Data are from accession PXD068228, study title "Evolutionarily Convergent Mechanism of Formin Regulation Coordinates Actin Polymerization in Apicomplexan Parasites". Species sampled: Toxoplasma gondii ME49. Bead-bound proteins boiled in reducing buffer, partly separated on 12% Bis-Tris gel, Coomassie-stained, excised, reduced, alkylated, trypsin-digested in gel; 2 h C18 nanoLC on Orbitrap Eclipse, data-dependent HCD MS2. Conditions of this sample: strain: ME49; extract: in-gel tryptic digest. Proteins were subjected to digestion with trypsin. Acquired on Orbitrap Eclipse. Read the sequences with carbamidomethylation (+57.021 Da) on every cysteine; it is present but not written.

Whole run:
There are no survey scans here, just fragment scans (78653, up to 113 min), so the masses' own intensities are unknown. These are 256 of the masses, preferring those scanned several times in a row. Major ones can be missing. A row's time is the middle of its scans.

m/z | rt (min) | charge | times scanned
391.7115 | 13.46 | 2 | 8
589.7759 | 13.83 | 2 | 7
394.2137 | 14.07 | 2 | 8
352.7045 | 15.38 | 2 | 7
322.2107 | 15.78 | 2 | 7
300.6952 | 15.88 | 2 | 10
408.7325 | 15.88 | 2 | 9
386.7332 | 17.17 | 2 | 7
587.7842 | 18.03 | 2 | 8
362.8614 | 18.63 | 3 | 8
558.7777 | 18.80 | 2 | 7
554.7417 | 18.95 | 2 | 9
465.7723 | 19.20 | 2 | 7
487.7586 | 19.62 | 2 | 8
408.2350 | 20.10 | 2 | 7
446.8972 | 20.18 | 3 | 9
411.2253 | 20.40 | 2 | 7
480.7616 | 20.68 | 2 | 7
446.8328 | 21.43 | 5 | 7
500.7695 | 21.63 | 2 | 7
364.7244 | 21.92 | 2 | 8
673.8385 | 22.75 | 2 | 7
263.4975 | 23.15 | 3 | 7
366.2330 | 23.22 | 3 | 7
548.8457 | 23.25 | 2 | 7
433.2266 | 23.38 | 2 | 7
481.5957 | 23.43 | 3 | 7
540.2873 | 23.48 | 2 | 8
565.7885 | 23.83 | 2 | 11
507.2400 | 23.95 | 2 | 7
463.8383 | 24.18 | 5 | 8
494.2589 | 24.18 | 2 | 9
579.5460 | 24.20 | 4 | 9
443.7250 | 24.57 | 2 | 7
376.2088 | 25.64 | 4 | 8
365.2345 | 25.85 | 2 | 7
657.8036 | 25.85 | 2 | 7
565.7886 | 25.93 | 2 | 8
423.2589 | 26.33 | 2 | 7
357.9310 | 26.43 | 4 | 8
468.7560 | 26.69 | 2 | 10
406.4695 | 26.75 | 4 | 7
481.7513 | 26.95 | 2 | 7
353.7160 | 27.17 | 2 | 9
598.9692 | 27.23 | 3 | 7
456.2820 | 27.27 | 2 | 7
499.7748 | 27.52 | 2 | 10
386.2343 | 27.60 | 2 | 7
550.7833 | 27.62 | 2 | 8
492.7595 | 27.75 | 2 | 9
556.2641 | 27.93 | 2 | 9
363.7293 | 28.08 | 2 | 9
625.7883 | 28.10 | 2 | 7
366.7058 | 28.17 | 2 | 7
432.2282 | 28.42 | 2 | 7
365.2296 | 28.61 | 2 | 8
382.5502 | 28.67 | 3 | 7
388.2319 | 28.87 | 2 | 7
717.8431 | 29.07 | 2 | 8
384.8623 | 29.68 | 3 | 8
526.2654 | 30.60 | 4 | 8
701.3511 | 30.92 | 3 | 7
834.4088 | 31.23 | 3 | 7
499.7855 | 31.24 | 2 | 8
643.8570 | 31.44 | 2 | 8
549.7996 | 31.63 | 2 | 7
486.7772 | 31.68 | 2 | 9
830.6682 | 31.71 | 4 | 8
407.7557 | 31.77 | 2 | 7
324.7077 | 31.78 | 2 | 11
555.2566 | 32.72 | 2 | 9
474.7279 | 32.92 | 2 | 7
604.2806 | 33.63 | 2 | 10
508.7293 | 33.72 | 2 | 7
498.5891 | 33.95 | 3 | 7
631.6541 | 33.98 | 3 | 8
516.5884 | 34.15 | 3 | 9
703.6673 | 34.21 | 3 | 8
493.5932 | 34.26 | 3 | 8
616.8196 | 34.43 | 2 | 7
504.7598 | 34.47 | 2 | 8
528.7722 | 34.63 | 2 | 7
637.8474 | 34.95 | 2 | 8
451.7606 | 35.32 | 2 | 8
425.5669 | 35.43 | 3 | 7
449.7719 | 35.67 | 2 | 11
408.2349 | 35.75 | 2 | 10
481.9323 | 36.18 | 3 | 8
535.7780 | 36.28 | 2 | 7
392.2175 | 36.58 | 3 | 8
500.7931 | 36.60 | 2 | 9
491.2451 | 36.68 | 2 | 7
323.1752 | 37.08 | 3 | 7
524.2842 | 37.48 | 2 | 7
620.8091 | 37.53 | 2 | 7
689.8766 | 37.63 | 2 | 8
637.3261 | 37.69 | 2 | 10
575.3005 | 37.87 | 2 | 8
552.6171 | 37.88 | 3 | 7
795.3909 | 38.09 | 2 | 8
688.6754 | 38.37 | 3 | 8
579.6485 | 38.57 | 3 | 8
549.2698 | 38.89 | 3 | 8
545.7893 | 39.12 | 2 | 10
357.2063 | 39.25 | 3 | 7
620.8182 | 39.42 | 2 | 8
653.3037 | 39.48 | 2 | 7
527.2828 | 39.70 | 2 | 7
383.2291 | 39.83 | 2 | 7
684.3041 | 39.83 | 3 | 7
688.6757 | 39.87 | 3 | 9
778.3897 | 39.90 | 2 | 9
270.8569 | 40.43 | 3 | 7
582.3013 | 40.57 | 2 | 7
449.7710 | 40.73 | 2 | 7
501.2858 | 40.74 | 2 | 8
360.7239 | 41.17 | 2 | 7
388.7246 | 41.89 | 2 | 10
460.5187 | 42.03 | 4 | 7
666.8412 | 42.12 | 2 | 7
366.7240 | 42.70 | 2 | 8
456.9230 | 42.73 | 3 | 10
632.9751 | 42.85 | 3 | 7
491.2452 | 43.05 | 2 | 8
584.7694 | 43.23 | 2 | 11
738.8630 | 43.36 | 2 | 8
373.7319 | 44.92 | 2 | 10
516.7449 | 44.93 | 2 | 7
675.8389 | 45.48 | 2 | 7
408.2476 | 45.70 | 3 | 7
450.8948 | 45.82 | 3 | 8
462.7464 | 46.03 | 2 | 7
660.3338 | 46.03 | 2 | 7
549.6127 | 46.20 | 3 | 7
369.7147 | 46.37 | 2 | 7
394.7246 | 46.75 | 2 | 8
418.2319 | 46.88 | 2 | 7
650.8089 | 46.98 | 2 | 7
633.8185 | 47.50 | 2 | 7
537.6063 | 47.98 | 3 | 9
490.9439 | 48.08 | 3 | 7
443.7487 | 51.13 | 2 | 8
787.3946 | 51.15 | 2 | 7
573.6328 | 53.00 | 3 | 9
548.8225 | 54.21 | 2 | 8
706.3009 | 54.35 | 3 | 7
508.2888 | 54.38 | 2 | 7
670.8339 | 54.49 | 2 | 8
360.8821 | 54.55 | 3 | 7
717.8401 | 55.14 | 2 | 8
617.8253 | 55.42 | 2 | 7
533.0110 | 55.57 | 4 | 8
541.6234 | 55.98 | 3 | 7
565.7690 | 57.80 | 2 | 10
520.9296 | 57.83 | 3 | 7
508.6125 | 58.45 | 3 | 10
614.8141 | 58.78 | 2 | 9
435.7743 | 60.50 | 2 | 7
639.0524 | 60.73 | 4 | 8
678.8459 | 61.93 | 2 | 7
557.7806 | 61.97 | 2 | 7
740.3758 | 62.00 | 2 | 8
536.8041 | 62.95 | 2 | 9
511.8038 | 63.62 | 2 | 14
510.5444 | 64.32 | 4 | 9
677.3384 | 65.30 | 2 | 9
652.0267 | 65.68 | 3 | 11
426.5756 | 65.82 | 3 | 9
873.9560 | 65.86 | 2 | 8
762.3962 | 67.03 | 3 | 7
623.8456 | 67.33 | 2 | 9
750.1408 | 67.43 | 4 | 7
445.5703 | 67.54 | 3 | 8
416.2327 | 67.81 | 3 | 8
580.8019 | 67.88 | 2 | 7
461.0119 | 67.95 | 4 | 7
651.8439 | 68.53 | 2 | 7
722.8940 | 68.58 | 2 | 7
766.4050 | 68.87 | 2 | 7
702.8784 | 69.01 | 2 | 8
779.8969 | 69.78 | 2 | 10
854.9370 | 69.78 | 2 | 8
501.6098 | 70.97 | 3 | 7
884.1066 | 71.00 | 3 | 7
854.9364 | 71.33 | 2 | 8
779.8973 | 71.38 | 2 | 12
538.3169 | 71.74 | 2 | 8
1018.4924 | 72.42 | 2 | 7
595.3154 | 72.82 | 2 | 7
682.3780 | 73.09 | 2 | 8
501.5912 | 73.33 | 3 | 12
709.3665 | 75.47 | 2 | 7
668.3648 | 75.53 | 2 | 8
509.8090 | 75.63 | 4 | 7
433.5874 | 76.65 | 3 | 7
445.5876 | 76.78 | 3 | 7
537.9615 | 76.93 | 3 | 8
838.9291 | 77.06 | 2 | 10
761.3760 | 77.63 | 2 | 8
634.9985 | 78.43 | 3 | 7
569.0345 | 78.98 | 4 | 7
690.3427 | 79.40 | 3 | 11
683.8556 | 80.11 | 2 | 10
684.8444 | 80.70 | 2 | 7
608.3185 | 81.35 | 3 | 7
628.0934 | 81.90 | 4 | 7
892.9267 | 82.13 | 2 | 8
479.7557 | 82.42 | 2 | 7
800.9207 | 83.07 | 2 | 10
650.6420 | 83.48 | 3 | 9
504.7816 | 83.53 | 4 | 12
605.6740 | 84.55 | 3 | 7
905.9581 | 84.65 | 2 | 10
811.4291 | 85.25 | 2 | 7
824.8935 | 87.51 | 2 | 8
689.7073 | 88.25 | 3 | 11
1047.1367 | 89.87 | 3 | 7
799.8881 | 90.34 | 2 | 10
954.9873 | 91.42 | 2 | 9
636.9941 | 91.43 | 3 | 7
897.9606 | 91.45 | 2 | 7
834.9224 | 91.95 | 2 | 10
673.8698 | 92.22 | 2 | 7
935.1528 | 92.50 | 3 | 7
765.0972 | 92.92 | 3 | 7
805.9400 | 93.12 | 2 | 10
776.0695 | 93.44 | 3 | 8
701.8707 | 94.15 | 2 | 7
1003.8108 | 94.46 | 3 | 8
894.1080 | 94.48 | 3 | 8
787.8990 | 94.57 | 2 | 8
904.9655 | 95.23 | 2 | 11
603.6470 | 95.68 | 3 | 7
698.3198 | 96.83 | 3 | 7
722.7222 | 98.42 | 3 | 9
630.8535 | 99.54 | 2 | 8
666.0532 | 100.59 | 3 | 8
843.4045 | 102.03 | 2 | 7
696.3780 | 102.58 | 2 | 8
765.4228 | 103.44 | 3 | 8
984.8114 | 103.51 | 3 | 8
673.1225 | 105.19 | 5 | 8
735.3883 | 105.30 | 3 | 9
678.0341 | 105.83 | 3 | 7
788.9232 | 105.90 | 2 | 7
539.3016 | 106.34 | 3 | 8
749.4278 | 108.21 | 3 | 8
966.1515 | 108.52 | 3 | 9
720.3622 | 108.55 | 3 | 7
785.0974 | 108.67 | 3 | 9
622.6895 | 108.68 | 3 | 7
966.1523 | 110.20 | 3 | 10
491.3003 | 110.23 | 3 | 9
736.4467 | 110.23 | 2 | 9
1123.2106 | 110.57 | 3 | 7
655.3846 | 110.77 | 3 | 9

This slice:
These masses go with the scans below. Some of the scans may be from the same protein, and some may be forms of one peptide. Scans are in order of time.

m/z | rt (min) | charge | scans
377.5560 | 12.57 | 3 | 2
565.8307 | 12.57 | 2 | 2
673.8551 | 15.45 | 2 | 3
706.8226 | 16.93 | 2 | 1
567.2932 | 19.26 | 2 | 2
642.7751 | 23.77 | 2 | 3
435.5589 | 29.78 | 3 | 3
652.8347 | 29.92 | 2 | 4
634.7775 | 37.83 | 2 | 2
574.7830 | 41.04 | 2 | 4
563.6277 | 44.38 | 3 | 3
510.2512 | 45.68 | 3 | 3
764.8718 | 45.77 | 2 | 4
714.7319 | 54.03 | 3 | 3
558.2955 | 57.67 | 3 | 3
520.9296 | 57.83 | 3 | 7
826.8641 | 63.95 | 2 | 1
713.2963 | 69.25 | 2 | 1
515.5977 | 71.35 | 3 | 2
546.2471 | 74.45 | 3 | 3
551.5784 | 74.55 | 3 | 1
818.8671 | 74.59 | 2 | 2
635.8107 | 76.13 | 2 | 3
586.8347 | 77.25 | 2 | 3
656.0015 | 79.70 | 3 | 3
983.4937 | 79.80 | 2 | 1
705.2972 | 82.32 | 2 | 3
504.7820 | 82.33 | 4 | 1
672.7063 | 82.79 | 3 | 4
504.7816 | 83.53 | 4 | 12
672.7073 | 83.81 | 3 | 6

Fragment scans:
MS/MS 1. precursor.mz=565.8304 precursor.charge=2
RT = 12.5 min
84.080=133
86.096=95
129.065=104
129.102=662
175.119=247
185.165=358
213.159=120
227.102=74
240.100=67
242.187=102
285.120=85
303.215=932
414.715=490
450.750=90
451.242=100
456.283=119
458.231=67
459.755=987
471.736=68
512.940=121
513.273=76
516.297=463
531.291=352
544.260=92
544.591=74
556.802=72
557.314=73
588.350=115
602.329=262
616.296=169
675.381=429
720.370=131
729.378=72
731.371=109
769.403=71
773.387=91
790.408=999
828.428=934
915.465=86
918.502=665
Candidate sequences:
1. VLKDSGIDKR | 99%
Peaks accounted for: y7 790.408 | y8++ 459.755 | y2 303.215 | y8 918.502 | y9++ 516.297 | y6 675.381 | a2 185.165 | y1 175.119 | imm(K-NH3) 84.080 | b2 213.159 | b4 456.283 | y5 588.350 | int LK 242.187 | y8-NH3++ 451.242 | imm(L/I) 86.096 | y7-NH3 773.387 | y8-H2O++ 450.750 | prec-NH3++ 557.314

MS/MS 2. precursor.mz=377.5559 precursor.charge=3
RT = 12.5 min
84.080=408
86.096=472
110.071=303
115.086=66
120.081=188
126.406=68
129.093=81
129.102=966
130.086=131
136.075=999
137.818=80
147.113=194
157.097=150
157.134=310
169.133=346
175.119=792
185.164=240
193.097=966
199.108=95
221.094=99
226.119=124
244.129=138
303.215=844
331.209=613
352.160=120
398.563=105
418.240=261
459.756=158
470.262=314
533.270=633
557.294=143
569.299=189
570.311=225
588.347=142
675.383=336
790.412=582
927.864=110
Same neutral mass as scan 1, in a different charge state and at about the same time. The peaks in common include that scan's y1, y2, y5, y6, y7 and y8++.
Candidate sequences:
1. VLKDSGIDKR | 99%
Peaks accounted for: y2 303.215 | y1 175.119 | y7 790.412 | imm(L/I) 86.096 | imm(K-NH3) 84.080 | y6 675.383 | b9-NH3++ 470.262 | y3 418.240 | a2 185.164 | y8++ 459.756 | y5 588.347

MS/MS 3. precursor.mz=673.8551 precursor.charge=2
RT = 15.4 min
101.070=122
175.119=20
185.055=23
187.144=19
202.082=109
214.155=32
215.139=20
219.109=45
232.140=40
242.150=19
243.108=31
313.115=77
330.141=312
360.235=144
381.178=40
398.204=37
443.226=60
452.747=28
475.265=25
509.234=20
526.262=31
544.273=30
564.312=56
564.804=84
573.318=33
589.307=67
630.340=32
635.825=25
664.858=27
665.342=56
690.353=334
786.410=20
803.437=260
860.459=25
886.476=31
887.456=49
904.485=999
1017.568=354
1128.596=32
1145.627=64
Candidate sequences:
1. SNQITITNDKGR | 99%
Peaks accounted for: y8 904.485 | y9 1017.568 | y6 690.353 | b3 330.141 | y7 803.437 | y3 360.235 | imm(Q) 101.070 | b2 202.082 | y10-NH3++ 564.804 | b3-NH3 313.115 | y5 589.307 | y10 1145.627 | b4 443.226 | prec-NH3++ 665.342 | y10-H2O++ 564.312 | y8-NH3 887.456 | y2 232.140 | y10++ 573.318 | y10-NH3 1128.596 | y11++ 630.340 | int QI-CO 214.155 | b5-H2O 526.262 | y8-H2O 886.476 | int NQ 243.108 | b5 544.273 | y8++ 452.747 | y4 475.265 | b2-NH3 185.055 | int IT 215.139 | y7-NH3 786.410 | y1 175.119 | int IT-CO 187.144 | int QI 242.150

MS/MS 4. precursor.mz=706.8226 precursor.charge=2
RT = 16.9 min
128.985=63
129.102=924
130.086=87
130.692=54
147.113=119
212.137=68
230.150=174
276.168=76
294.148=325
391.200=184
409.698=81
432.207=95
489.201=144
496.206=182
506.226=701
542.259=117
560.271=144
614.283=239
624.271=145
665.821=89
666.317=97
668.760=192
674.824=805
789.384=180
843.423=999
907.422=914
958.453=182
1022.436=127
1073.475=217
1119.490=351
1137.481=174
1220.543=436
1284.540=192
Candidate sequences:
1. KFDDPSVQSDM[Oxidation]K | 99%
Peaks accounted for: y8-CH4SO 843.423 | y1-H2O 129.102 | y8 907.422 | prec-CH4SO++ 674.824 | b4 506.226 | y11-CH4SO 1220.543 | b10 1119.490 | y2 294.148 | int PSVQSD 614.283 | y10-CH4SO 1073.475 | y11 1284.540 | b3 391.200 | y4 496.206 | y9-CH4SO 958.453 | b7 789.384 | y10 1137.481 | y2-CH4SO 230.150 | y5 624.271 | b4-NH3 489.201 | y5-CH4SO 560.271 | y9 1022.436 | y1 147.113 | y4-CH4SO 432.207 | y1-NH3 130.086 | b2 276.168

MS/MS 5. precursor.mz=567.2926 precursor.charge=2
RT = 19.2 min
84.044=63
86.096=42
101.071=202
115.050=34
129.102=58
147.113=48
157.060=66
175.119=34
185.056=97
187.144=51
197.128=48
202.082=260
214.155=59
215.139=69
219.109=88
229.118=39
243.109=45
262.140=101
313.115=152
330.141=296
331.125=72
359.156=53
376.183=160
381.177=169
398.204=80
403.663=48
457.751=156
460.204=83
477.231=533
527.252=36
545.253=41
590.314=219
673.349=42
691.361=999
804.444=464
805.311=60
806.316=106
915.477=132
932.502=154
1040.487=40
Compared with scan 3, the neutral mass is about 213.12 Da lighter. Recurring here: scan 3's b2 and b3. Moved by the same mass: scan 3's y3 to 147.113 (y1 here), y4 to 262.140 (y2 here), y5 to 376.183 (y3 here), y6 to 477.231 (y4 here), y7 to 590.314 (y5 here).
Candidate sequences:
1. SNQITITNDK | 99%
Peaks accounted for: y6 691.361 | y4 477.231 | y7 804.444 | b3 330.141 | b2 202.082 | y5 590.314 | imm(Q) 101.071 | y3 376.183 | y8-H2O++ 457.751 | y8 932.502 | b3-NH3 313.115 | y8-NH3 915.477 | y2 262.140 | b2-NH3 185.056 | y4-NH3 460.204 | int TND 331.125 | int IT 215.139 | imm(Q-NH3) 84.044 | y1-H2O 129.102 | y3-NH3 359.156 | int IT-CO 187.144 | int IT-H2O 197.128 | y1 147.113 | int NQ 243.109 | imm(L/I) 86.096 | y6-H2O 673.349

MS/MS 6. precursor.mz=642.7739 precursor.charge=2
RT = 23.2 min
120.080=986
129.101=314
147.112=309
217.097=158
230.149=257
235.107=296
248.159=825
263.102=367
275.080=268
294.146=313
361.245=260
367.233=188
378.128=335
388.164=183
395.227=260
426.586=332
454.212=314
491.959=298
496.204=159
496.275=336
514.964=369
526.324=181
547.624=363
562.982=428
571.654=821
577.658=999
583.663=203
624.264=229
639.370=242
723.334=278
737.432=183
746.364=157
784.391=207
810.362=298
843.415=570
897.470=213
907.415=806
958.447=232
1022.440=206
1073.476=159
Compared with scan 4, the neutral mass is about 128.10 Da lighter. The peaks in common include scan 4's y1, y2, y4, y5, y8 and y9. Moved by the same mass: that scan's b3 to 263.102 (b2 here), b4 to 378.128 (b3 here).
Candidate sequences:
1. FDDPSVQSDM[Oxidation]K | 99%
Peaks accounted for: imm(F) 120.080 | y8 907.415 | y8-CH4SO 843.415 | b2 263.102 | b3 378.128 | y1-H2O 129.101 | y8++ 454.212 | y2 294.146 | y1 147.112 | y7 810.362 | a2 235.107 | y6 723.334 | y2-CH4SO 230.149 | y9-CH4SO 958.447 | y5 624.264 | y9 1022.440 | y10-CH4SO 1073.476 | y4 496.204 | y7-CH4SO 746.364

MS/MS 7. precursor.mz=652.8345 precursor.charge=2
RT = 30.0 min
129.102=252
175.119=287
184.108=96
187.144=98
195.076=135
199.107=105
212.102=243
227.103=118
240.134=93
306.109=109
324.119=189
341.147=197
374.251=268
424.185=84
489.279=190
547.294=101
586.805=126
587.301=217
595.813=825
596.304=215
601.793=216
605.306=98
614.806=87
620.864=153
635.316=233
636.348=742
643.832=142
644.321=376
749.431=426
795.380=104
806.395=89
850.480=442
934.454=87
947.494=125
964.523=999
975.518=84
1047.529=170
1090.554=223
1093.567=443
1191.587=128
Candidate sequences:
1. NPENTIFDAKR | 99%
Peaks accounted for: y8 964.523 | y10++ 595.813 | y5 636.348 | y9 1093.567 | y7 850.480 | y6 749.431 | prec-NH3++ 644.321 | y1 175.119 | y3 374.251 | b2 212.102 | y10-NH3++ 587.301 | b3 341.147 | y4 489.279 | b3-NH3 324.119 | prec-H2O++ 643.832 | b2-NH3 195.076 | y10-H2O++ 586.805 | y8-NH3 947.494 | int PE 227.103 | int PE-CO 199.107 | a2 184.108

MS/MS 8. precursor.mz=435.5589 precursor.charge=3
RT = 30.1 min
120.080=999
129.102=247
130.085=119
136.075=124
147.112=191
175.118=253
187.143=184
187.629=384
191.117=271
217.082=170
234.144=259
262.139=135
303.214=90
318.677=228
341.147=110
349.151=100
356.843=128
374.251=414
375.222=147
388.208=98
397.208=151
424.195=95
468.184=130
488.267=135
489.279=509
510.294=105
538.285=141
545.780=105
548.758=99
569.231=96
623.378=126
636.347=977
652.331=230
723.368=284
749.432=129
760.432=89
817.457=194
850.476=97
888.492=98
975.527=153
Same neutral mass as scan 7, at another charge and at about the same time. Recurring here: that scan's b3, y1, y3, y4, y5, y6 and y7.
Candidate sequences:
1. NPENTIFDAKR | 99%
Peaks accounted for: imm(F) 120.080 | y5 636.347 | y4 489.279 | y3 374.251 | y3++ 187.629 | y1 175.118 | y5++ 318.677 | y6++ 375.222 | y9-H2O++ 538.285 | y6 749.432 | b3 341.147 | y7 850.476 | y2 303.214

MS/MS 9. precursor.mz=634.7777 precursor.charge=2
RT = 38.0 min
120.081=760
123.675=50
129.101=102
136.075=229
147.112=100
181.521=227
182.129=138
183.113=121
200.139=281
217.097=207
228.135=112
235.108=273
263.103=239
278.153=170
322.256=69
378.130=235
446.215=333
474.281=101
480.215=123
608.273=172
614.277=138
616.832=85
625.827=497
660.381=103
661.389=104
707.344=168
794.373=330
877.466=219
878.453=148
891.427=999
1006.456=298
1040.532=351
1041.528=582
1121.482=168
Compared with scan 6, this peptide measures about 15.99 Da lighter. The peaks in common include scan 6's b2, b3 and y1. Moved by the same mass: scan 6's y2 to 278.153, y4 to 480.215, y5 to 608.273, y6 to 707.344, y7 to 794.373.
Candidate sequences:
1. FDDPSVQSDMK | 99%
Peaks accounted for: y8 891.427 | imm(F) 120.081 | y8++ 446.215 | y7 794.373 | y9 1006.456 | int VQ-CO 200.139 | a2 235.108 | b2 263.103 | b3 378.130 | y5 608.273 | y2 278.153 | y10 1121.482 | y6 707.344 | int PSVQSD 614.277 | y4 480.215 | int VQ 228.135 | y1-H2O 129.101 | y1 147.112

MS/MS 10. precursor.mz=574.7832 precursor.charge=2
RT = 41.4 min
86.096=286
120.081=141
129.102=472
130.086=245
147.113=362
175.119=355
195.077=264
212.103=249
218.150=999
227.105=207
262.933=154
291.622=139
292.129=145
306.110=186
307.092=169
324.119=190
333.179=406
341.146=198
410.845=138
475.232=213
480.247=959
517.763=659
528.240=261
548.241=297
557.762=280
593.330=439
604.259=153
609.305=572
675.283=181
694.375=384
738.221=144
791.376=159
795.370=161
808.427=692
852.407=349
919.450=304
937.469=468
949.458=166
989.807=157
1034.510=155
Compared with scan 7, this peptide measures about 156.10 Da lighter. Shared peaks include that scan's b2 and b3. Moved by the same mass: scan 7's y3 to 218.150 (y2 here), y4 to 333.179 (y3 here), y5 to 480.247 (y4 here), y6 to 593.330 (y5 here), y7 to 694.375 (y6 here).
Candidate sequences:
1. NPENTIFDAK | 99%
Peaks accounted for: y2 218.150 | y4 480.247 | y7 808.427 | y9++ 517.763 | y1-H2O 129.102 | y8 937.469 | y5 593.330 | y3 333.179 | y6 694.375 | y1 147.113 | y8-H2O 919.450 | imm(L/I) 86.096 | b2-NH3 195.077 | b2 212.103 | y1-NH3 130.086 | int PE 227.105 | b3 341.146 | b3-NH3 324.119 | y9 1034.510 | imm(F) 120.081

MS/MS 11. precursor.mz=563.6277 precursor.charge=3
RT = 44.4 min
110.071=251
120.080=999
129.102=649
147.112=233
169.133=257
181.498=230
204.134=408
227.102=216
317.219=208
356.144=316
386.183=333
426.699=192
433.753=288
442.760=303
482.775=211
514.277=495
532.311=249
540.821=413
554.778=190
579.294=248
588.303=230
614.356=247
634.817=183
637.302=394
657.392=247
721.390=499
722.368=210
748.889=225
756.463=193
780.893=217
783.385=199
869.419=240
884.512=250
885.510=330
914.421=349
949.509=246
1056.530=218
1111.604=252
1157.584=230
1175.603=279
Candidate sequences:
1. KTFHPEEVSAM[Oxidation]VLGK | 99%
Peaks accounted for: imm(F) 120.080 | y1-H2O 129.102 | y7 721.390 | b4 514.277 | y2 204.134 | b11++ 637.302 | int TFH 386.183 | y9-CH4SO 885.510 | int PEE 356.144 | y11 1175.603 | y11-CH4SO 1111.604 | imm(H) 110.071 | y11-H2O++ 579.294 | y7-CH4SO 657.392 | y9 949.509 | b7 869.419 | y1 147.112 | y11++ 588.303 | y11-H2O 1157.584 | y14-CH4SO++ 748.889 | y14++ 780.893 | int PE 227.102 | b6-H2O 722.368 | y3 317.219 | y8-CH4SO 756.463 | b7-NH3++ 426.699 | b10-H2O++ 554.778

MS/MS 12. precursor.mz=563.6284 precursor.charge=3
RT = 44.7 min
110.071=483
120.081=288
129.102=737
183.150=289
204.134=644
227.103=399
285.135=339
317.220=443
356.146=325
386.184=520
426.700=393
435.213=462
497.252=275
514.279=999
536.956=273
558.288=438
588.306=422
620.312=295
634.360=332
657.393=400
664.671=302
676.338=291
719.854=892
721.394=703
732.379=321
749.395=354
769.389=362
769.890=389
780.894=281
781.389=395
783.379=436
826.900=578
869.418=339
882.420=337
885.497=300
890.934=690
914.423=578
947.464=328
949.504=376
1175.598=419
Same precursor as scan 11 and at about the same time. Shared peaks include scan 11's b7, y2, y3, y7, y9, y11, y11++ and y14++.
Candidate sequences:
1. KTFHPEEVSAM[Oxidation]VLGK | 99%
Peaks accounted for: b4 514.279 | y1-H2O 129.102 | y7 721.394 | y2 204.134 | int TFH 386.184 | imm(H) 110.071 | b7++ 435.213 | y3 317.220 | y11++ 588.306 | y11 1175.598 | y7-CH4SO 657.393 | y14++ M+1 781.389 | b7-NH3++ 426.700 | y9 949.504 | b7 869.418 | y6 634.360 | int PEE 356.146 | imm(F) 120.081 | y14++ 780.894 | b4-NH3 497.252

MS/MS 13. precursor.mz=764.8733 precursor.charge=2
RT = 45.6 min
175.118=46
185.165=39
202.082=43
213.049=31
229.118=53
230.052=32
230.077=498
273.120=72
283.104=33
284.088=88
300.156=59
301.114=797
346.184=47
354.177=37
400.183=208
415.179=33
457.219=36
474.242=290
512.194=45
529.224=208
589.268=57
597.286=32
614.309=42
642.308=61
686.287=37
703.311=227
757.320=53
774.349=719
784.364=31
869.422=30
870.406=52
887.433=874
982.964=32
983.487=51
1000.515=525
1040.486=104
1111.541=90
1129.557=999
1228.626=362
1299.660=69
Candidate sequences:
1. NDAVEIIANDQGNR | 99%
Peaks accounted for: y10 1129.557 | y8 887.433 | b3 301.114 | y7 774.349 | y9 1000.515 | b2 230.077 | y11 1228.626 | y4 474.242 | y6 703.311 | b4 400.183 | b5 529.224 | y10-H2O 1111.541 | b3-NH3 284.088 | a3 273.120 | y12 1299.660 | b6 642.308 | int AVE 300.156 | y5 589.268 | y7-NH3 757.320 | int VE 229.118 | y8-NH3 870.406 | y9-NH3 983.487 | y3 346.184 | y1 175.118 | b5-NH3 512.194 | a2 202.082 | a6 614.309 | y6-NH3 686.287 | y4-NH3 457.219 | b3-H2O 283.104 | int DAVE 415.179 | b2-NH3 213.049 | y8-H2O 869.422

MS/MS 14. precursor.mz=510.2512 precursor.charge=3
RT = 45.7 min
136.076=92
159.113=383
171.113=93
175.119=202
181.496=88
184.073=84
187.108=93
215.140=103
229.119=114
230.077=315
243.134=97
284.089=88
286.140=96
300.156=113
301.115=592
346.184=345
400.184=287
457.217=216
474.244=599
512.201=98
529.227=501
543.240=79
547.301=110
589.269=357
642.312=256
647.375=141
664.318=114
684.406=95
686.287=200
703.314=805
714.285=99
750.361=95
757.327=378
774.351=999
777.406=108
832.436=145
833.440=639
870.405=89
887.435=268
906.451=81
Same neutral mass as scan 13, in a different charge state and at about the same time. Shared peaks include that scan's b6, y1, y3, y4, y5, y6, y7 and y8.
Candidate sequences:
1. NDAVEIIANDQGNR | 99%
Peaks accounted for: y7 774.351 | y6 703.314 | y4 474.244 | b3 301.115 | b5 529.227 | y7-NH3 757.327 | y5 589.269 | y3 346.184 | b2 230.077 | b4 400.184 | y8 887.435 | b6 642.312 | y4-NH3 457.217 | y1 175.119 | y6-NH3 686.287 | int VE 229.119 | int AVE 300.156 | int EI-CO 215.140 | b5-NH3 512.201 | int EI 243.134 | int DAV 286.140 | int AV 171.113 | y8-NH3 870.405 | b3-NH3 284.089

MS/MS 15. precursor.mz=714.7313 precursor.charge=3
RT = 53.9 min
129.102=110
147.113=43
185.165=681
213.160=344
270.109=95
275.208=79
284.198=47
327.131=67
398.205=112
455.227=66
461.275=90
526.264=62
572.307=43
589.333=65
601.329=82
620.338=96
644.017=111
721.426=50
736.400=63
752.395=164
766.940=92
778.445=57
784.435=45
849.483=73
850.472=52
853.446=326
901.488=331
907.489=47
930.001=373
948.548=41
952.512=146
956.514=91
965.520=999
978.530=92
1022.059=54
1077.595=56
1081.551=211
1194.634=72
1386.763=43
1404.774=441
Candidate sequences:
1. VIAGPGDKPLIEVTYQGEKK | 99%
Peaks accounted for: y18++ 965.520 | a2 185.165 | y12 1404.774 | y17++ 930.001 | b2 213.160 | y16++ 901.488 | y7 853.446 | y9 1081.551 | y6 752.395 | y8 952.512 | int PGDK 398.205 | y18+++ 644.017 | y1-H2O 129.102 | y17+++ 620.338 | int PGD 270.109 | y13++ 766.940 | y18-H2O++ 956.514 | y4 461.275 | y2 275.208 | y10 1194.634 | int GPGD 327.131 | y5 589.333 | y19++ 1022.059 | b3 284.198 | y5-NH3 572.307 | y12-H2O 1386.763 | y1 147.113 | b10 948.548

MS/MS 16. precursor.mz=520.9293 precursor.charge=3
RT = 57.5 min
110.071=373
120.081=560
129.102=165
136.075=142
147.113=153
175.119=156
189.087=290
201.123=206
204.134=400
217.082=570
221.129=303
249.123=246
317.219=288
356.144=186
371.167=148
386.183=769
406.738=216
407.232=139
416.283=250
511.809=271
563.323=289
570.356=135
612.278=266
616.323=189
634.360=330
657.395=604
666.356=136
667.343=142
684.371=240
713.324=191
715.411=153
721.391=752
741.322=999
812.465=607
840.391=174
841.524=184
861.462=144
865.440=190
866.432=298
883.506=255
Compared with scan 11, this peptide measures about 128.10 Da lighter. Shared peaks include that scan's y1, y2, y3 and y7. Shifted by that mass: that scan's b4 to 386.183 (b3 here), b7 to 741.322 (b6 here).
Candidate sequences:
1. TFHPEEVSAM[Oxidation]VLGK | 99%
Peaks accounted for: b6 741.322 | b3 386.183 | y7 721.391 | y7-CH4SO 657.395 | imm(F) 120.081 | y2 204.134 | imm(H) 110.071 | y6 634.360 | a2 221.129 | y5 563.323 | y3 317.219 | b5 612.278 | y4 416.283 | b2 249.123 | a6 713.324 | int PEE 356.144 | b7 840.391 | y1-H2O 129.102 | y1 147.113 | b6++ 371.167

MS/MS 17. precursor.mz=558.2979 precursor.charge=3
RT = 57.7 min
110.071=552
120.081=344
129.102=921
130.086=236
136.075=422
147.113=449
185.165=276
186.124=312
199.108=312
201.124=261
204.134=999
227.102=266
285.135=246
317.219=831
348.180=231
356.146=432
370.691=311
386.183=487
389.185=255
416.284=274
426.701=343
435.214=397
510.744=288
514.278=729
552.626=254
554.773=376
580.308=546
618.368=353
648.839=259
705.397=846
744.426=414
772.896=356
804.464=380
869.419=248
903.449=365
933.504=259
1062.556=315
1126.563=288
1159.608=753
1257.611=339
Compared with scan 11, this peptide measures about 15.99 Da lighter. Recurring here: that scan's b4, b7, y1, y2 and y3. Moved by the same mass, divided by the ion's charge: scan 11's y7 to 705.397, y9 to 933.504, y11 to 1159.608, y11++ to 580.308, y14++ to 772.896.
Candidate sequences:
1. KTFHPEEVSAMVLGK | 99%
Peaks accounted for: y2 204.134 | y1-H2O 129.102 | y7 705.397 | y3 317.219 | y11 1159.608 | b4 514.278 | imm(H) 110.071 | y11++ 580.308 | int TFH 386.183 | y1 147.113 | int PEE 356.146 | b7++ 435.214 | y8 804.464 | b10-H2O++ 554.773 | y14++ 772.896 | y6 618.368 | imm(F) 120.081 | b7-NH3++ 426.701 | b11 1257.611 | y10 1062.556 | y2-H2O 186.124 | int PE-CO 199.108 | b6++ 370.691 | b10 1126.563 | y4 416.284 | int PE 227.102 | y12++ 648.839 | y9 933.504 | int VSAM 389.185 | prec-NH3+++ 552.626 | b7 869.419 | int FH 285.135 | y1-NH3 130.086

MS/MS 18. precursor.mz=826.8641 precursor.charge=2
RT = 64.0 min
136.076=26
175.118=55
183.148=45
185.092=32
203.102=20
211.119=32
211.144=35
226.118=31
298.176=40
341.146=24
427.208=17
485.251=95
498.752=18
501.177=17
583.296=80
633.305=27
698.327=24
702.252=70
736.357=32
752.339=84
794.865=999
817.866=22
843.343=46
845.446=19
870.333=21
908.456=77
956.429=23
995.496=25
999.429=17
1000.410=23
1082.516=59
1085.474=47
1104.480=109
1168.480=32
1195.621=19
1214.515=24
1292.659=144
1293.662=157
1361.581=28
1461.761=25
Candidate sequences:
1. ARFEELCM[Oxidation]DYFR | 90%
Peaks accounted for: prec-CH4SO++ 794.865 | b9-CH4SO 1104.480 | y3 485.251 | y1 175.118 | y8-CH4SO 1085.474 | y6-CH4SO 843.343 | b2-NH3 211.119 | b9 1168.480 | y10-CH4SO 1361.581 | b5 633.305 | imm(Y) 136.076 | y9-CH4SO 1214.515 | y7-CH4SO 956.429 | prec-H2O++ 817.866

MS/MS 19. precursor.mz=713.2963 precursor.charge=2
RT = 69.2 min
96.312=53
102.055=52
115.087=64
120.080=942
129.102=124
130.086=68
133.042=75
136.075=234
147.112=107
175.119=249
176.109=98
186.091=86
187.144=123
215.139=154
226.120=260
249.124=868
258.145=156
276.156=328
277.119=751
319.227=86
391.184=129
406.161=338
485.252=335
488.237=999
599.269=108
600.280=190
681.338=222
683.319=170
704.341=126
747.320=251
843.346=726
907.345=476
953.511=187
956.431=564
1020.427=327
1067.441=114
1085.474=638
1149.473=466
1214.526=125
Against scan 18, the neutral mass is about 227.14 Da lighter. Shared peaks include scan 18's y1 and y3. Moved by the same mass: scan 18's b5 to 406.161 (b3 here).
Candidate sequences:
1. FEELCM[Oxidation]DYFR | 99%
Peaks accounted for: imm(F) 120.080 | a2 249.124 | b2 277.119 | y6-CH4SO 843.346 | y8-CH4SO 1085.474 | y7-CH4SO 956.431 | y6 907.345 | y8 1149.473 | b3 406.161 | y3 485.252 | y7 1020.427 | y5 747.320 | y1 175.119 | imm(Y) 136.075 | y4 600.280 | y5-CH4SO 683.319 | imm(C(cam)) 133.042 | imm(E) 102.055

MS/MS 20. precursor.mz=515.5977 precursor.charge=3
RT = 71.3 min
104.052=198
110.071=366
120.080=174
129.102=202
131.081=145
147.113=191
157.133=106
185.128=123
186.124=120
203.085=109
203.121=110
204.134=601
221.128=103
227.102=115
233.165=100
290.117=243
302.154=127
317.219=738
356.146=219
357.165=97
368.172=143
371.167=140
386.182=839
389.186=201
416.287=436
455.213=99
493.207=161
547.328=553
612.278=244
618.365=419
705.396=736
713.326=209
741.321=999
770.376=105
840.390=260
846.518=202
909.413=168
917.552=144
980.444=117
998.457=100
Relative to scan 16, this peptide measures about 15.99 Da lighter. The peaks in common include scan 16's b5, b6, b6++, b7, y1, y2, y3 and y4. Moved by the same mass: scan 16's y5 to 547.328, y6 to 618.365, y7 to 705.396.
Candidate sequences:
1. TFHPEEVSAMVLGK | 99%
Peaks accounted for: b6 741.321 | b3 386.182 | y3 317.219 | y7 705.396 | y2 204.134 | y5 547.328 | y4 416.287 | y6 618.365 | imm(H) 110.071 | b7 840.390 | b5 612.278 | int SAM 290.117 | int PEE 356.146 | a6 713.326 | y1-H2O 129.102 | int VSAM 389.186 | imm(M) 104.052 | y1 147.113 | imm(F) 120.080 | b8-H2O 909.413 | int HPEE 493.207 | b3-H2O 368.172 | b6++ 371.167 | int AMV 302.154 | y2-H2O 186.124 | b9-H2O 980.444 | int PE 227.102 | int AM 203.085 | a2 221.128 | b9 998.457 | b8-H2O++ 455.213

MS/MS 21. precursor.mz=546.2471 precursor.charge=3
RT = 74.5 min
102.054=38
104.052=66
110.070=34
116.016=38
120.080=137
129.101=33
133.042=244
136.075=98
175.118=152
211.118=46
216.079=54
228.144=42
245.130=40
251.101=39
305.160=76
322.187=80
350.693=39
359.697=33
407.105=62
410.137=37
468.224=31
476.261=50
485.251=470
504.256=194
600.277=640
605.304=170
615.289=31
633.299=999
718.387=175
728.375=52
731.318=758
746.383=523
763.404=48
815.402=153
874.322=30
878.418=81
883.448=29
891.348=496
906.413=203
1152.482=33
Against scan 18, this peptide measures about 15.99 Da lighter. The peaks in common include that scan's b5, y1 and y3. Shifted by that mass: scan 18's b9 to 1152.482.
Candidate sequences:
1. ARFEELCMDYFR | 99%
Peaks accounted for: b5 633.299 | y5 731.318 | y4 600.277 | b6 746.383 | y6 891.348 | y3 485.251 | imm(C(cam)) 133.042 | b7 906.413 | b4 504.256 | a6 718.387 | a5 605.304 | y1 175.118 | imm(F) 120.080 | imm(Y) 136.075 | a7 878.418 | y2 322.187 | y2-NH3 305.160 | imm(M) 104.052 | int CMD 407.105 | b6-H2O 728.375 | a4 476.261 | b2-NH3 211.118 | b2 228.144 | imm(E) 102.054 | int MDY 410.137 | b9 1152.482 | y3-NH3 468.224 | b5-H2O 615.289 | y6-NH3 874.322

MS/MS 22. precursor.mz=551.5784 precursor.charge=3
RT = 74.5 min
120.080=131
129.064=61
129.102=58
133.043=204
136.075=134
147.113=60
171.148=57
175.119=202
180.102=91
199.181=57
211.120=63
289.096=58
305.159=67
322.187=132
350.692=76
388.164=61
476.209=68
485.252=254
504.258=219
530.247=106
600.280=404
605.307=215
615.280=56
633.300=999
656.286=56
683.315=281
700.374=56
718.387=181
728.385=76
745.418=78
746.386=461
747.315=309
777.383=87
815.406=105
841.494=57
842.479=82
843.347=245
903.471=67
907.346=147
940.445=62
The same neutral mass as scan 18, at another charge, but 11 min later. Shared peaks include scan 18's b5, y1 and y3.
Candidate sequences:
1. ARFEELCM[Oxidation]DYFR | 99%
Peaks accounted for: b5 633.300 | b6 746.386 | y4 600.280 | y5 747.315 | y5-CH4SO 683.315 | y3 485.252 | y6-CH4SO 843.347 | b4 504.258 | a5 605.307 | imm(C(cam)) 133.043 | y1 175.119 | a6 718.387 | y6 907.346 | imm(Y) 136.075 | y2 322.187 | imm(F) 120.080 | prec-CH4SO+++ 530.247 | y2-NH3 305.159 | b2-NH3 211.120

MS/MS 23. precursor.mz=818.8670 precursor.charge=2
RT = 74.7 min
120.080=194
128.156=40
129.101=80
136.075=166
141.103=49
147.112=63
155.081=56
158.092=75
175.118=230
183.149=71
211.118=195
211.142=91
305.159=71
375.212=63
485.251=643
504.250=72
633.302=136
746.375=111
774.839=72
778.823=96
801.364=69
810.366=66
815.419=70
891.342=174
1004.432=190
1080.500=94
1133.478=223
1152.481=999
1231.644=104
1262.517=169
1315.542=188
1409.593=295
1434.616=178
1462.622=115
The same neutral mass as scan 21, at another charge and at about the same time. Recurring here: scan 21's b4, b5, b6, b9, y1, y3 and y6.
Candidate sequences:
1. ARFEELCMDYFR | 99%
Peaks accounted for: b9 1152.481 | y3 485.251 | y10 1409.593 | y1 175.118 | y8 1133.478 | b2-NH3 211.118 | imm(F) 120.080 | y7 1004.432 | b10 1315.542 | a11 1434.616 | y6 891.342 | y9 1262.517 | imm(Y) 136.075 | b5 633.302 | b11 1462.622 | b6 746.375 | y1-NH3 158.092 | b4 504.250 | y11-NH3++ 774.839 | y2-NH3 305.159 | prec-NH3++ 810.366 | b3 375.212

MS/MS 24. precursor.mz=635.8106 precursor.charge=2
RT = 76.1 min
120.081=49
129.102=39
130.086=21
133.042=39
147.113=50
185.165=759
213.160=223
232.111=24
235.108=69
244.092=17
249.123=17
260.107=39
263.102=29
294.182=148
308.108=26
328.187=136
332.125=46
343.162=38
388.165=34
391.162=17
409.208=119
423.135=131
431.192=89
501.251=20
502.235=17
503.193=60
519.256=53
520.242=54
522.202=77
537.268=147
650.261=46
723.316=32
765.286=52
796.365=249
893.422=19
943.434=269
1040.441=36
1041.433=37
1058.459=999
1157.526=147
Candidate sequences:
1. LVDFCVQDFK | 99%
Peaks accounted for: y8 1058.459 | a2 185.165 | y7 943.434 | y6 796.365 | b2 213.160 | y2 294.182 | y4 537.268 | y9 1157.526 | b3 328.187 | int DFC 423.135 | y3 409.208 | int VDFC 522.202 | int DF-CO 235.108 | int CVQD 503.193 | y4-NH3 520.242 | y4-H2O 519.256 | y1 147.113 | imm(F) 120.081 | y1-H2O 129.102 | imm(C(cam)) 133.042 | int CV 260.107 | int VQD 343.162 | y8-NH3 1041.433 | int CVQ 388.165 | int DF 263.102 | int FC 308.108 | int CV-CO 232.111 | y1-NH3 130.086 | int QD 244.092 | int QDF 391.162

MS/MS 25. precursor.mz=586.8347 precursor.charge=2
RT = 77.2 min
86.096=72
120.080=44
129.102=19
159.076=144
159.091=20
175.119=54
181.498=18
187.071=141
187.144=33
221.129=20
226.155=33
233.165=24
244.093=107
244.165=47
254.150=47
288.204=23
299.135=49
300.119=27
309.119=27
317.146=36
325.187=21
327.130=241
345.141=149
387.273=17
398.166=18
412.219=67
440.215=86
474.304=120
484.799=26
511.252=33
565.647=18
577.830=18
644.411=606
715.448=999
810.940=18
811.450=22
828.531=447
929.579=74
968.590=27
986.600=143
Candidate sequences:
1. DAGTIAGLSVLR | 99%
Peaks accounted for: y7 715.448 | y6 644.411 | y8 828.531 | b4-H2O 327.130 | b4 345.141 | a2 159.076 | y10 986.600 | b2 187.071 | y4 474.304 | b3 244.093 | b5-H2O 440.215 | y9 929.579 | imm(L/I) 86.096 | y1 175.119 | a4 317.146 | b6-H2O 511.252 | y10-H2O 968.590 | y10-H2O++ 484.799 | y2 288.204 | prec-H2O++ 577.830 | y3 387.273

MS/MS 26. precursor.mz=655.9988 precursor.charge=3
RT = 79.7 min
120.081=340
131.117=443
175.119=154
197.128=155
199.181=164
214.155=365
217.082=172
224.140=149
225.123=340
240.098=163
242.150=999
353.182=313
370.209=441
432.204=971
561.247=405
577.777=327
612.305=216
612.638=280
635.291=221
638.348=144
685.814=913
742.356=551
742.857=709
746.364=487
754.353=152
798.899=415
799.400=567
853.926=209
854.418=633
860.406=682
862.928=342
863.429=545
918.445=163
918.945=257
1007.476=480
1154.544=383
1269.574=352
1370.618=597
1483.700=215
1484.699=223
Candidate sequences:
1. IQQLITDFFNGKEPCR | 99%
Peaks accounted for: b2 242.150 | y3 432.204 | y11++ 685.814 | y12++ M+1 742.857 | y7 860.406 | y14-NH3++ 854.418 | y11 1370.618 | y13++ M+1 799.400 | y12++ 742.356 | y14++ M+1 863.429 | y6 746.364 | y8 1007.476 | b3 370.209 | y13++ 798.899 | y4 561.247 | y9 1154.544 | a2 214.155 | y10 1269.574 | y14++ 862.928 | imm(F) 120.081 | b2-NH3 225.123 | y9++ 577.777 | b3-NH3 353.182 | y15-NH3++ M+1 918.945 | y12 M+1 1484.699 | y10++ 635.291 | y12 1483.700 | y14-H2O++ 853.926 | int TD 217.082 | y15-NH3++ 918.445 | y1 175.119 | b2-H2O 224.140

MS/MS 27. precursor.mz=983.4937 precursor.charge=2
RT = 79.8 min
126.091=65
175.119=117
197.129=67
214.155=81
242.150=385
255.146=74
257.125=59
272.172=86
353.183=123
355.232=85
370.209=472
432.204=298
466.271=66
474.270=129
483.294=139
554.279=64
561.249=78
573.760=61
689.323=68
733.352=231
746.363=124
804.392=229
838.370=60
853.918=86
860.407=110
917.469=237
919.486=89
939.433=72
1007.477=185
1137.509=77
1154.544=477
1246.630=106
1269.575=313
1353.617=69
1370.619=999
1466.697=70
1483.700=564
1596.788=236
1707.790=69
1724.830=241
The same neutral mass as scan 26, in a different charge state and at about the same time. Shared peaks include that scan's y4, y6, y7, y8, y9, y10, y11 and y12.
Candidate sequences:
1. IQQLITDFFNGKEPCR | 95%
Peaks accounted for: y11 1370.619 | y12 1483.700 | y9 1154.544 | b3 370.209 | b2 242.150 | y10 1269.575 | y3 432.204 | y14 1724.830 | y13 1596.788 | y12-H2O++ 733.352 | y8 1007.477 | b4 483.294 | y6 746.363 | b3-NH3 353.183 | y1 175.119 | y7 860.407 | y14-H2O++ 853.918 | int QLI 355.232 | a2 214.155 | y4 561.249 | y9-NH3 1137.509 | b4-NH3 466.271 | int QQ 257.125

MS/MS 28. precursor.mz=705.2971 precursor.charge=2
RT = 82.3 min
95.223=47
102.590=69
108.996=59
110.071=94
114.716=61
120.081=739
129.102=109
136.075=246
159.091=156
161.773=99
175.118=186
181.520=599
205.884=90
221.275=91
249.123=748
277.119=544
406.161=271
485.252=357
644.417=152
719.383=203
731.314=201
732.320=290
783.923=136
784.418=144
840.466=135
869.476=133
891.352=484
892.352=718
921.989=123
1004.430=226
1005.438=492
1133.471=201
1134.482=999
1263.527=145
Against scan 19, the neutral mass is about 16.00 Da lighter. Recurring here: scan 19's b2, b3, y1 and y3. Moved by the same mass: that scan's y5 to 731.314, y6 to 891.352, y7 to 1004.430, y8 to 1133.471.
Candidate sequences:
1. FEELCMDYFR | 99%
Peaks accounted for: a2 249.123 | imm(F) 120.081 | b2 277.119 | y6 891.352 | y3 485.252 | b3 406.161 | imm(Y) 136.075 | y7 1004.430 | y8 1133.471 | y5 731.314 | y1 175.118

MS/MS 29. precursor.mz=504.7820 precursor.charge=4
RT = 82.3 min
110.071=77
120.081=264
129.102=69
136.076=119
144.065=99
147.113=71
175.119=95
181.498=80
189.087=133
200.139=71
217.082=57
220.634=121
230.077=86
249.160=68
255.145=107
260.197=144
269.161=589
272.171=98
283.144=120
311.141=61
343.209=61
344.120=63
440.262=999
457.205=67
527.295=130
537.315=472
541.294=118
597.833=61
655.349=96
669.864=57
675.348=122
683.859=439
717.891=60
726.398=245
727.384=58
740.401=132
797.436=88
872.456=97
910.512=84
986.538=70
Candidate sequences:
1. DNNLLGK[Trimethyl]FHLDGIPPAPR | 80%
Peaks accounted for: y4 440.262 | y5++ 269.161 | y5 537.315 | b12++ 683.859 | imm(F) 120.081 | b13++ 740.401 | b12-NH3++ 675.348 | y4++ 220.634 | b9++ 541.294 | y2-NH3 255.145 | y2 272.171 | b11++ 655.349 | y1 175.119 | b2 230.077 | imm(H) 110.071 | b4 457.205 | b3 344.120 | b10++ 597.833 | y3 343.209

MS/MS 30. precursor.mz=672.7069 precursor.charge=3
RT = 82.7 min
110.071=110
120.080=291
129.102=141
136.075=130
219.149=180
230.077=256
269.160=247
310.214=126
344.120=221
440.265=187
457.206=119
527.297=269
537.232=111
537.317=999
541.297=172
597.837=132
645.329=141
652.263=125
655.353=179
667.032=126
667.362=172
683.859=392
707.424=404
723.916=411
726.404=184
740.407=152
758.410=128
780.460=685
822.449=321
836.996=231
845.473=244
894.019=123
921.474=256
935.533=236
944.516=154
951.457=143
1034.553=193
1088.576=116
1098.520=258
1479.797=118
Candidate sequences:
1. DNNLLGK[Trimethyl]FHLDGIPPAPR | 85%
Peaks accounted for: y5 537.317 | y14++ 780.460 | y13++ 723.916 | y7 707.424 | b12++ 683.859 | y8 822.449 | imm(F) 120.080 | b2 230.077 | y5++ 269.160 | y9 935.533 | y15++ 836.996 | b3 344.120 | y4 440.265 | b11++ 655.353 | prec-NH3+++ M+1 667.362 | b9++ 541.297 | b8 944.516 | b13++ 740.407 | b10++ 597.837 | prec-NH3+++ 667.032 | y16++ 894.019 | b4 457.206 | b13 1479.797 | imm(H) 110.071

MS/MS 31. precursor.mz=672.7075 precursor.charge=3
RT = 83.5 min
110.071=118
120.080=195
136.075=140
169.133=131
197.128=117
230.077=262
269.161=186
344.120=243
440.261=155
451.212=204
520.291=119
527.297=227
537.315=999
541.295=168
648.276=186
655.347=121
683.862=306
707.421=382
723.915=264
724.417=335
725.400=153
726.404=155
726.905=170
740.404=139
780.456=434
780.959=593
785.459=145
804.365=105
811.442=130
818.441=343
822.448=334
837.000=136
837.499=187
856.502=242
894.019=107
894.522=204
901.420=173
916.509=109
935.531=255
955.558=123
The same precursor as scan 30. Recurring here: that scan's y5++, y7, y8, y9, y13++, y14++, y15++ and y16++.
Candidate sequences:
1. DNNLLGK[Trimethyl]FHLDGIPPAPR | 85%
Peaks accounted for: y5 537.315 | y14++ M+1 780.959 | y14++ 780.456 | y7 707.421 | y13++ M+1 724.417 | y8 822.448 | b12++ 683.862 | y13++ 723.915 | b2 230.077 | y9 935.531 | b3 344.120 | y16++ M+1 894.522 | imm(F) 120.080 | y15++ M+1 837.499 | y5++ 269.161 | b9++ 541.295 | y4 440.261 | b13++ 740.404 | y15++ 837.000 | b11++ 655.347 | y5-NH3 520.291 | imm(H) 110.071 | y16++ 894.019

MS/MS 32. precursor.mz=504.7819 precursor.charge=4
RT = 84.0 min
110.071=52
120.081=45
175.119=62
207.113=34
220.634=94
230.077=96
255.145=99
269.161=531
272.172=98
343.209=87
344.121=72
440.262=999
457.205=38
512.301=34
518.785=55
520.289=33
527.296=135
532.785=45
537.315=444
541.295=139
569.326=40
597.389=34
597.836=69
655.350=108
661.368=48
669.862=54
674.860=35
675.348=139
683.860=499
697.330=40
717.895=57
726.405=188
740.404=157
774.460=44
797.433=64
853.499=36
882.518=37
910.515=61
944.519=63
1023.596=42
The same neutral mass as scan 30, at another charge. The peaks in common include that scan's b9++, b10++, b11++, b12++, b13++, y4, y5 and y5++.
Candidate sequences:
1. DNNLLGK[Trimethyl]FHLDGIPPAPR | 85%
Peaks accounted for: y4 440.262 | y5++ 269.161 | b12++ 683.860 | y5 537.315 | b13++ 740.404 | b12-NH3++ 675.348 | b9++ 541.295 | b11++ 655.350 | y2-NH3 255.145 | y2 272.172 | b2 230.077 | y4++ 220.634 | y3 343.209 | b3 344.121 | b10++ 597.836 | b8 944.519 | y1 175.119 | imm(H) 110.071 | b9-NH3++ 532.785 | imm(F) 120.081 | b4 457.205 | b12-H2O++ 674.860 | int GK[Trimethyl]FH 512.301 | y5-NH3 520.289

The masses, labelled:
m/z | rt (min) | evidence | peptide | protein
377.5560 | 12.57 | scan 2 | VLKDSGIDKR | HSP70
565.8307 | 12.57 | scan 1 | VLKDSGIDKR | HSP70
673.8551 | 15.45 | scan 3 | SNQITITNDKGR | HSP70
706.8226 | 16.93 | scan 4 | KFDDPSVQSDM[Oxidation]K | HSP70
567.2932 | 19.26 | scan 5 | SNQITITNDK | HSP70
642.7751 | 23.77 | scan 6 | FDDPSVQSDM[Oxidation]K | HSP70
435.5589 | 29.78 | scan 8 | NPENTIFDAKR | HSP70
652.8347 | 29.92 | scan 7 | NPENTIFDAKR | HSP70
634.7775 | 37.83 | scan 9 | FDDPSVQSDMK | HSP70
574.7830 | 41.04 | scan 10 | NPENTIFDAK | HSP70
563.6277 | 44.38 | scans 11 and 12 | KTFHPEEVSAM[Oxidation]VLGK | HSP70
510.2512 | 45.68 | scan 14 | NDAVEIIANDQGNR | HSP70
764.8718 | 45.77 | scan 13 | NDAVEIIANDQGNR | HSP70
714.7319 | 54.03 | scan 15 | VIAGPGDKPLIEVTYQGEKK | HSP70
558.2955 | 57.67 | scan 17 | KTFHPEEVSAMVLGK | HSP70
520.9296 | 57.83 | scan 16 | TFHPEEVSAM[Oxidation]VLGK | HSP70
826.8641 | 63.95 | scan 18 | ARFEELCM[Oxidation]DYFR | HSP70
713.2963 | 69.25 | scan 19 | FEELCM[Oxidation]DYFR | HSP70
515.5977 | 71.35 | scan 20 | TFHPEEVSAMVLGK | HSP70
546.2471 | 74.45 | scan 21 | ARFEELCMDYFR | HSP70
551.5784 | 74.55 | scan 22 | ARFEELCM[Oxidation]DYFR | HSP70
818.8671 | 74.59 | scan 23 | ARFEELCMDYFR | HSP70
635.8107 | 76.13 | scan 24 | LVDFCVQDFK | HSP70
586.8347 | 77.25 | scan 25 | DAGTIAGLSVLR | HSP70
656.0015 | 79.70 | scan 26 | IQQLITDFFNGKEPCR | HSP70
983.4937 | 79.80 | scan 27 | IQQLITDFFNGKEPCR | HSP70
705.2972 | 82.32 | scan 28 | FEELCMDYFR | HSP70
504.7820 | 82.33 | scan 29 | DNNLLGK[Trimethyl]FHLDGIPPAPR (uncertain) | HSP70, if the peptide is right
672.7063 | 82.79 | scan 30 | DNNLLGK[Trimethyl]FHLDGIPPAPR | HSP70
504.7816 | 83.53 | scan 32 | DNNLLGK[Trimethyl]FHLDGIPPAPR | HSP70
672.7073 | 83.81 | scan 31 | DNNLLGK[Trimethyl]FHLDGIPPAPR | HSP70

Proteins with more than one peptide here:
- Scans 1, 2, 3, 4, 5, 6, 7, 8, 9, 10, 11, 12, 13, 14, 15, 16, 17, 18, 19, 20, 21, 22, 23, 24, 25, 26, 27, 28, 30, 31 and 32: 17 peptides of Heat shock protein HSP70 (HSP70, A0A125YXI9). These scans cover residues 23-36, 62-72, 77-88, 94-127, 161-172, 238-247, 302-313, 322-331, 348-363, 454-471 and 500-511 of its 674 residues. Scan 29 may belong here too.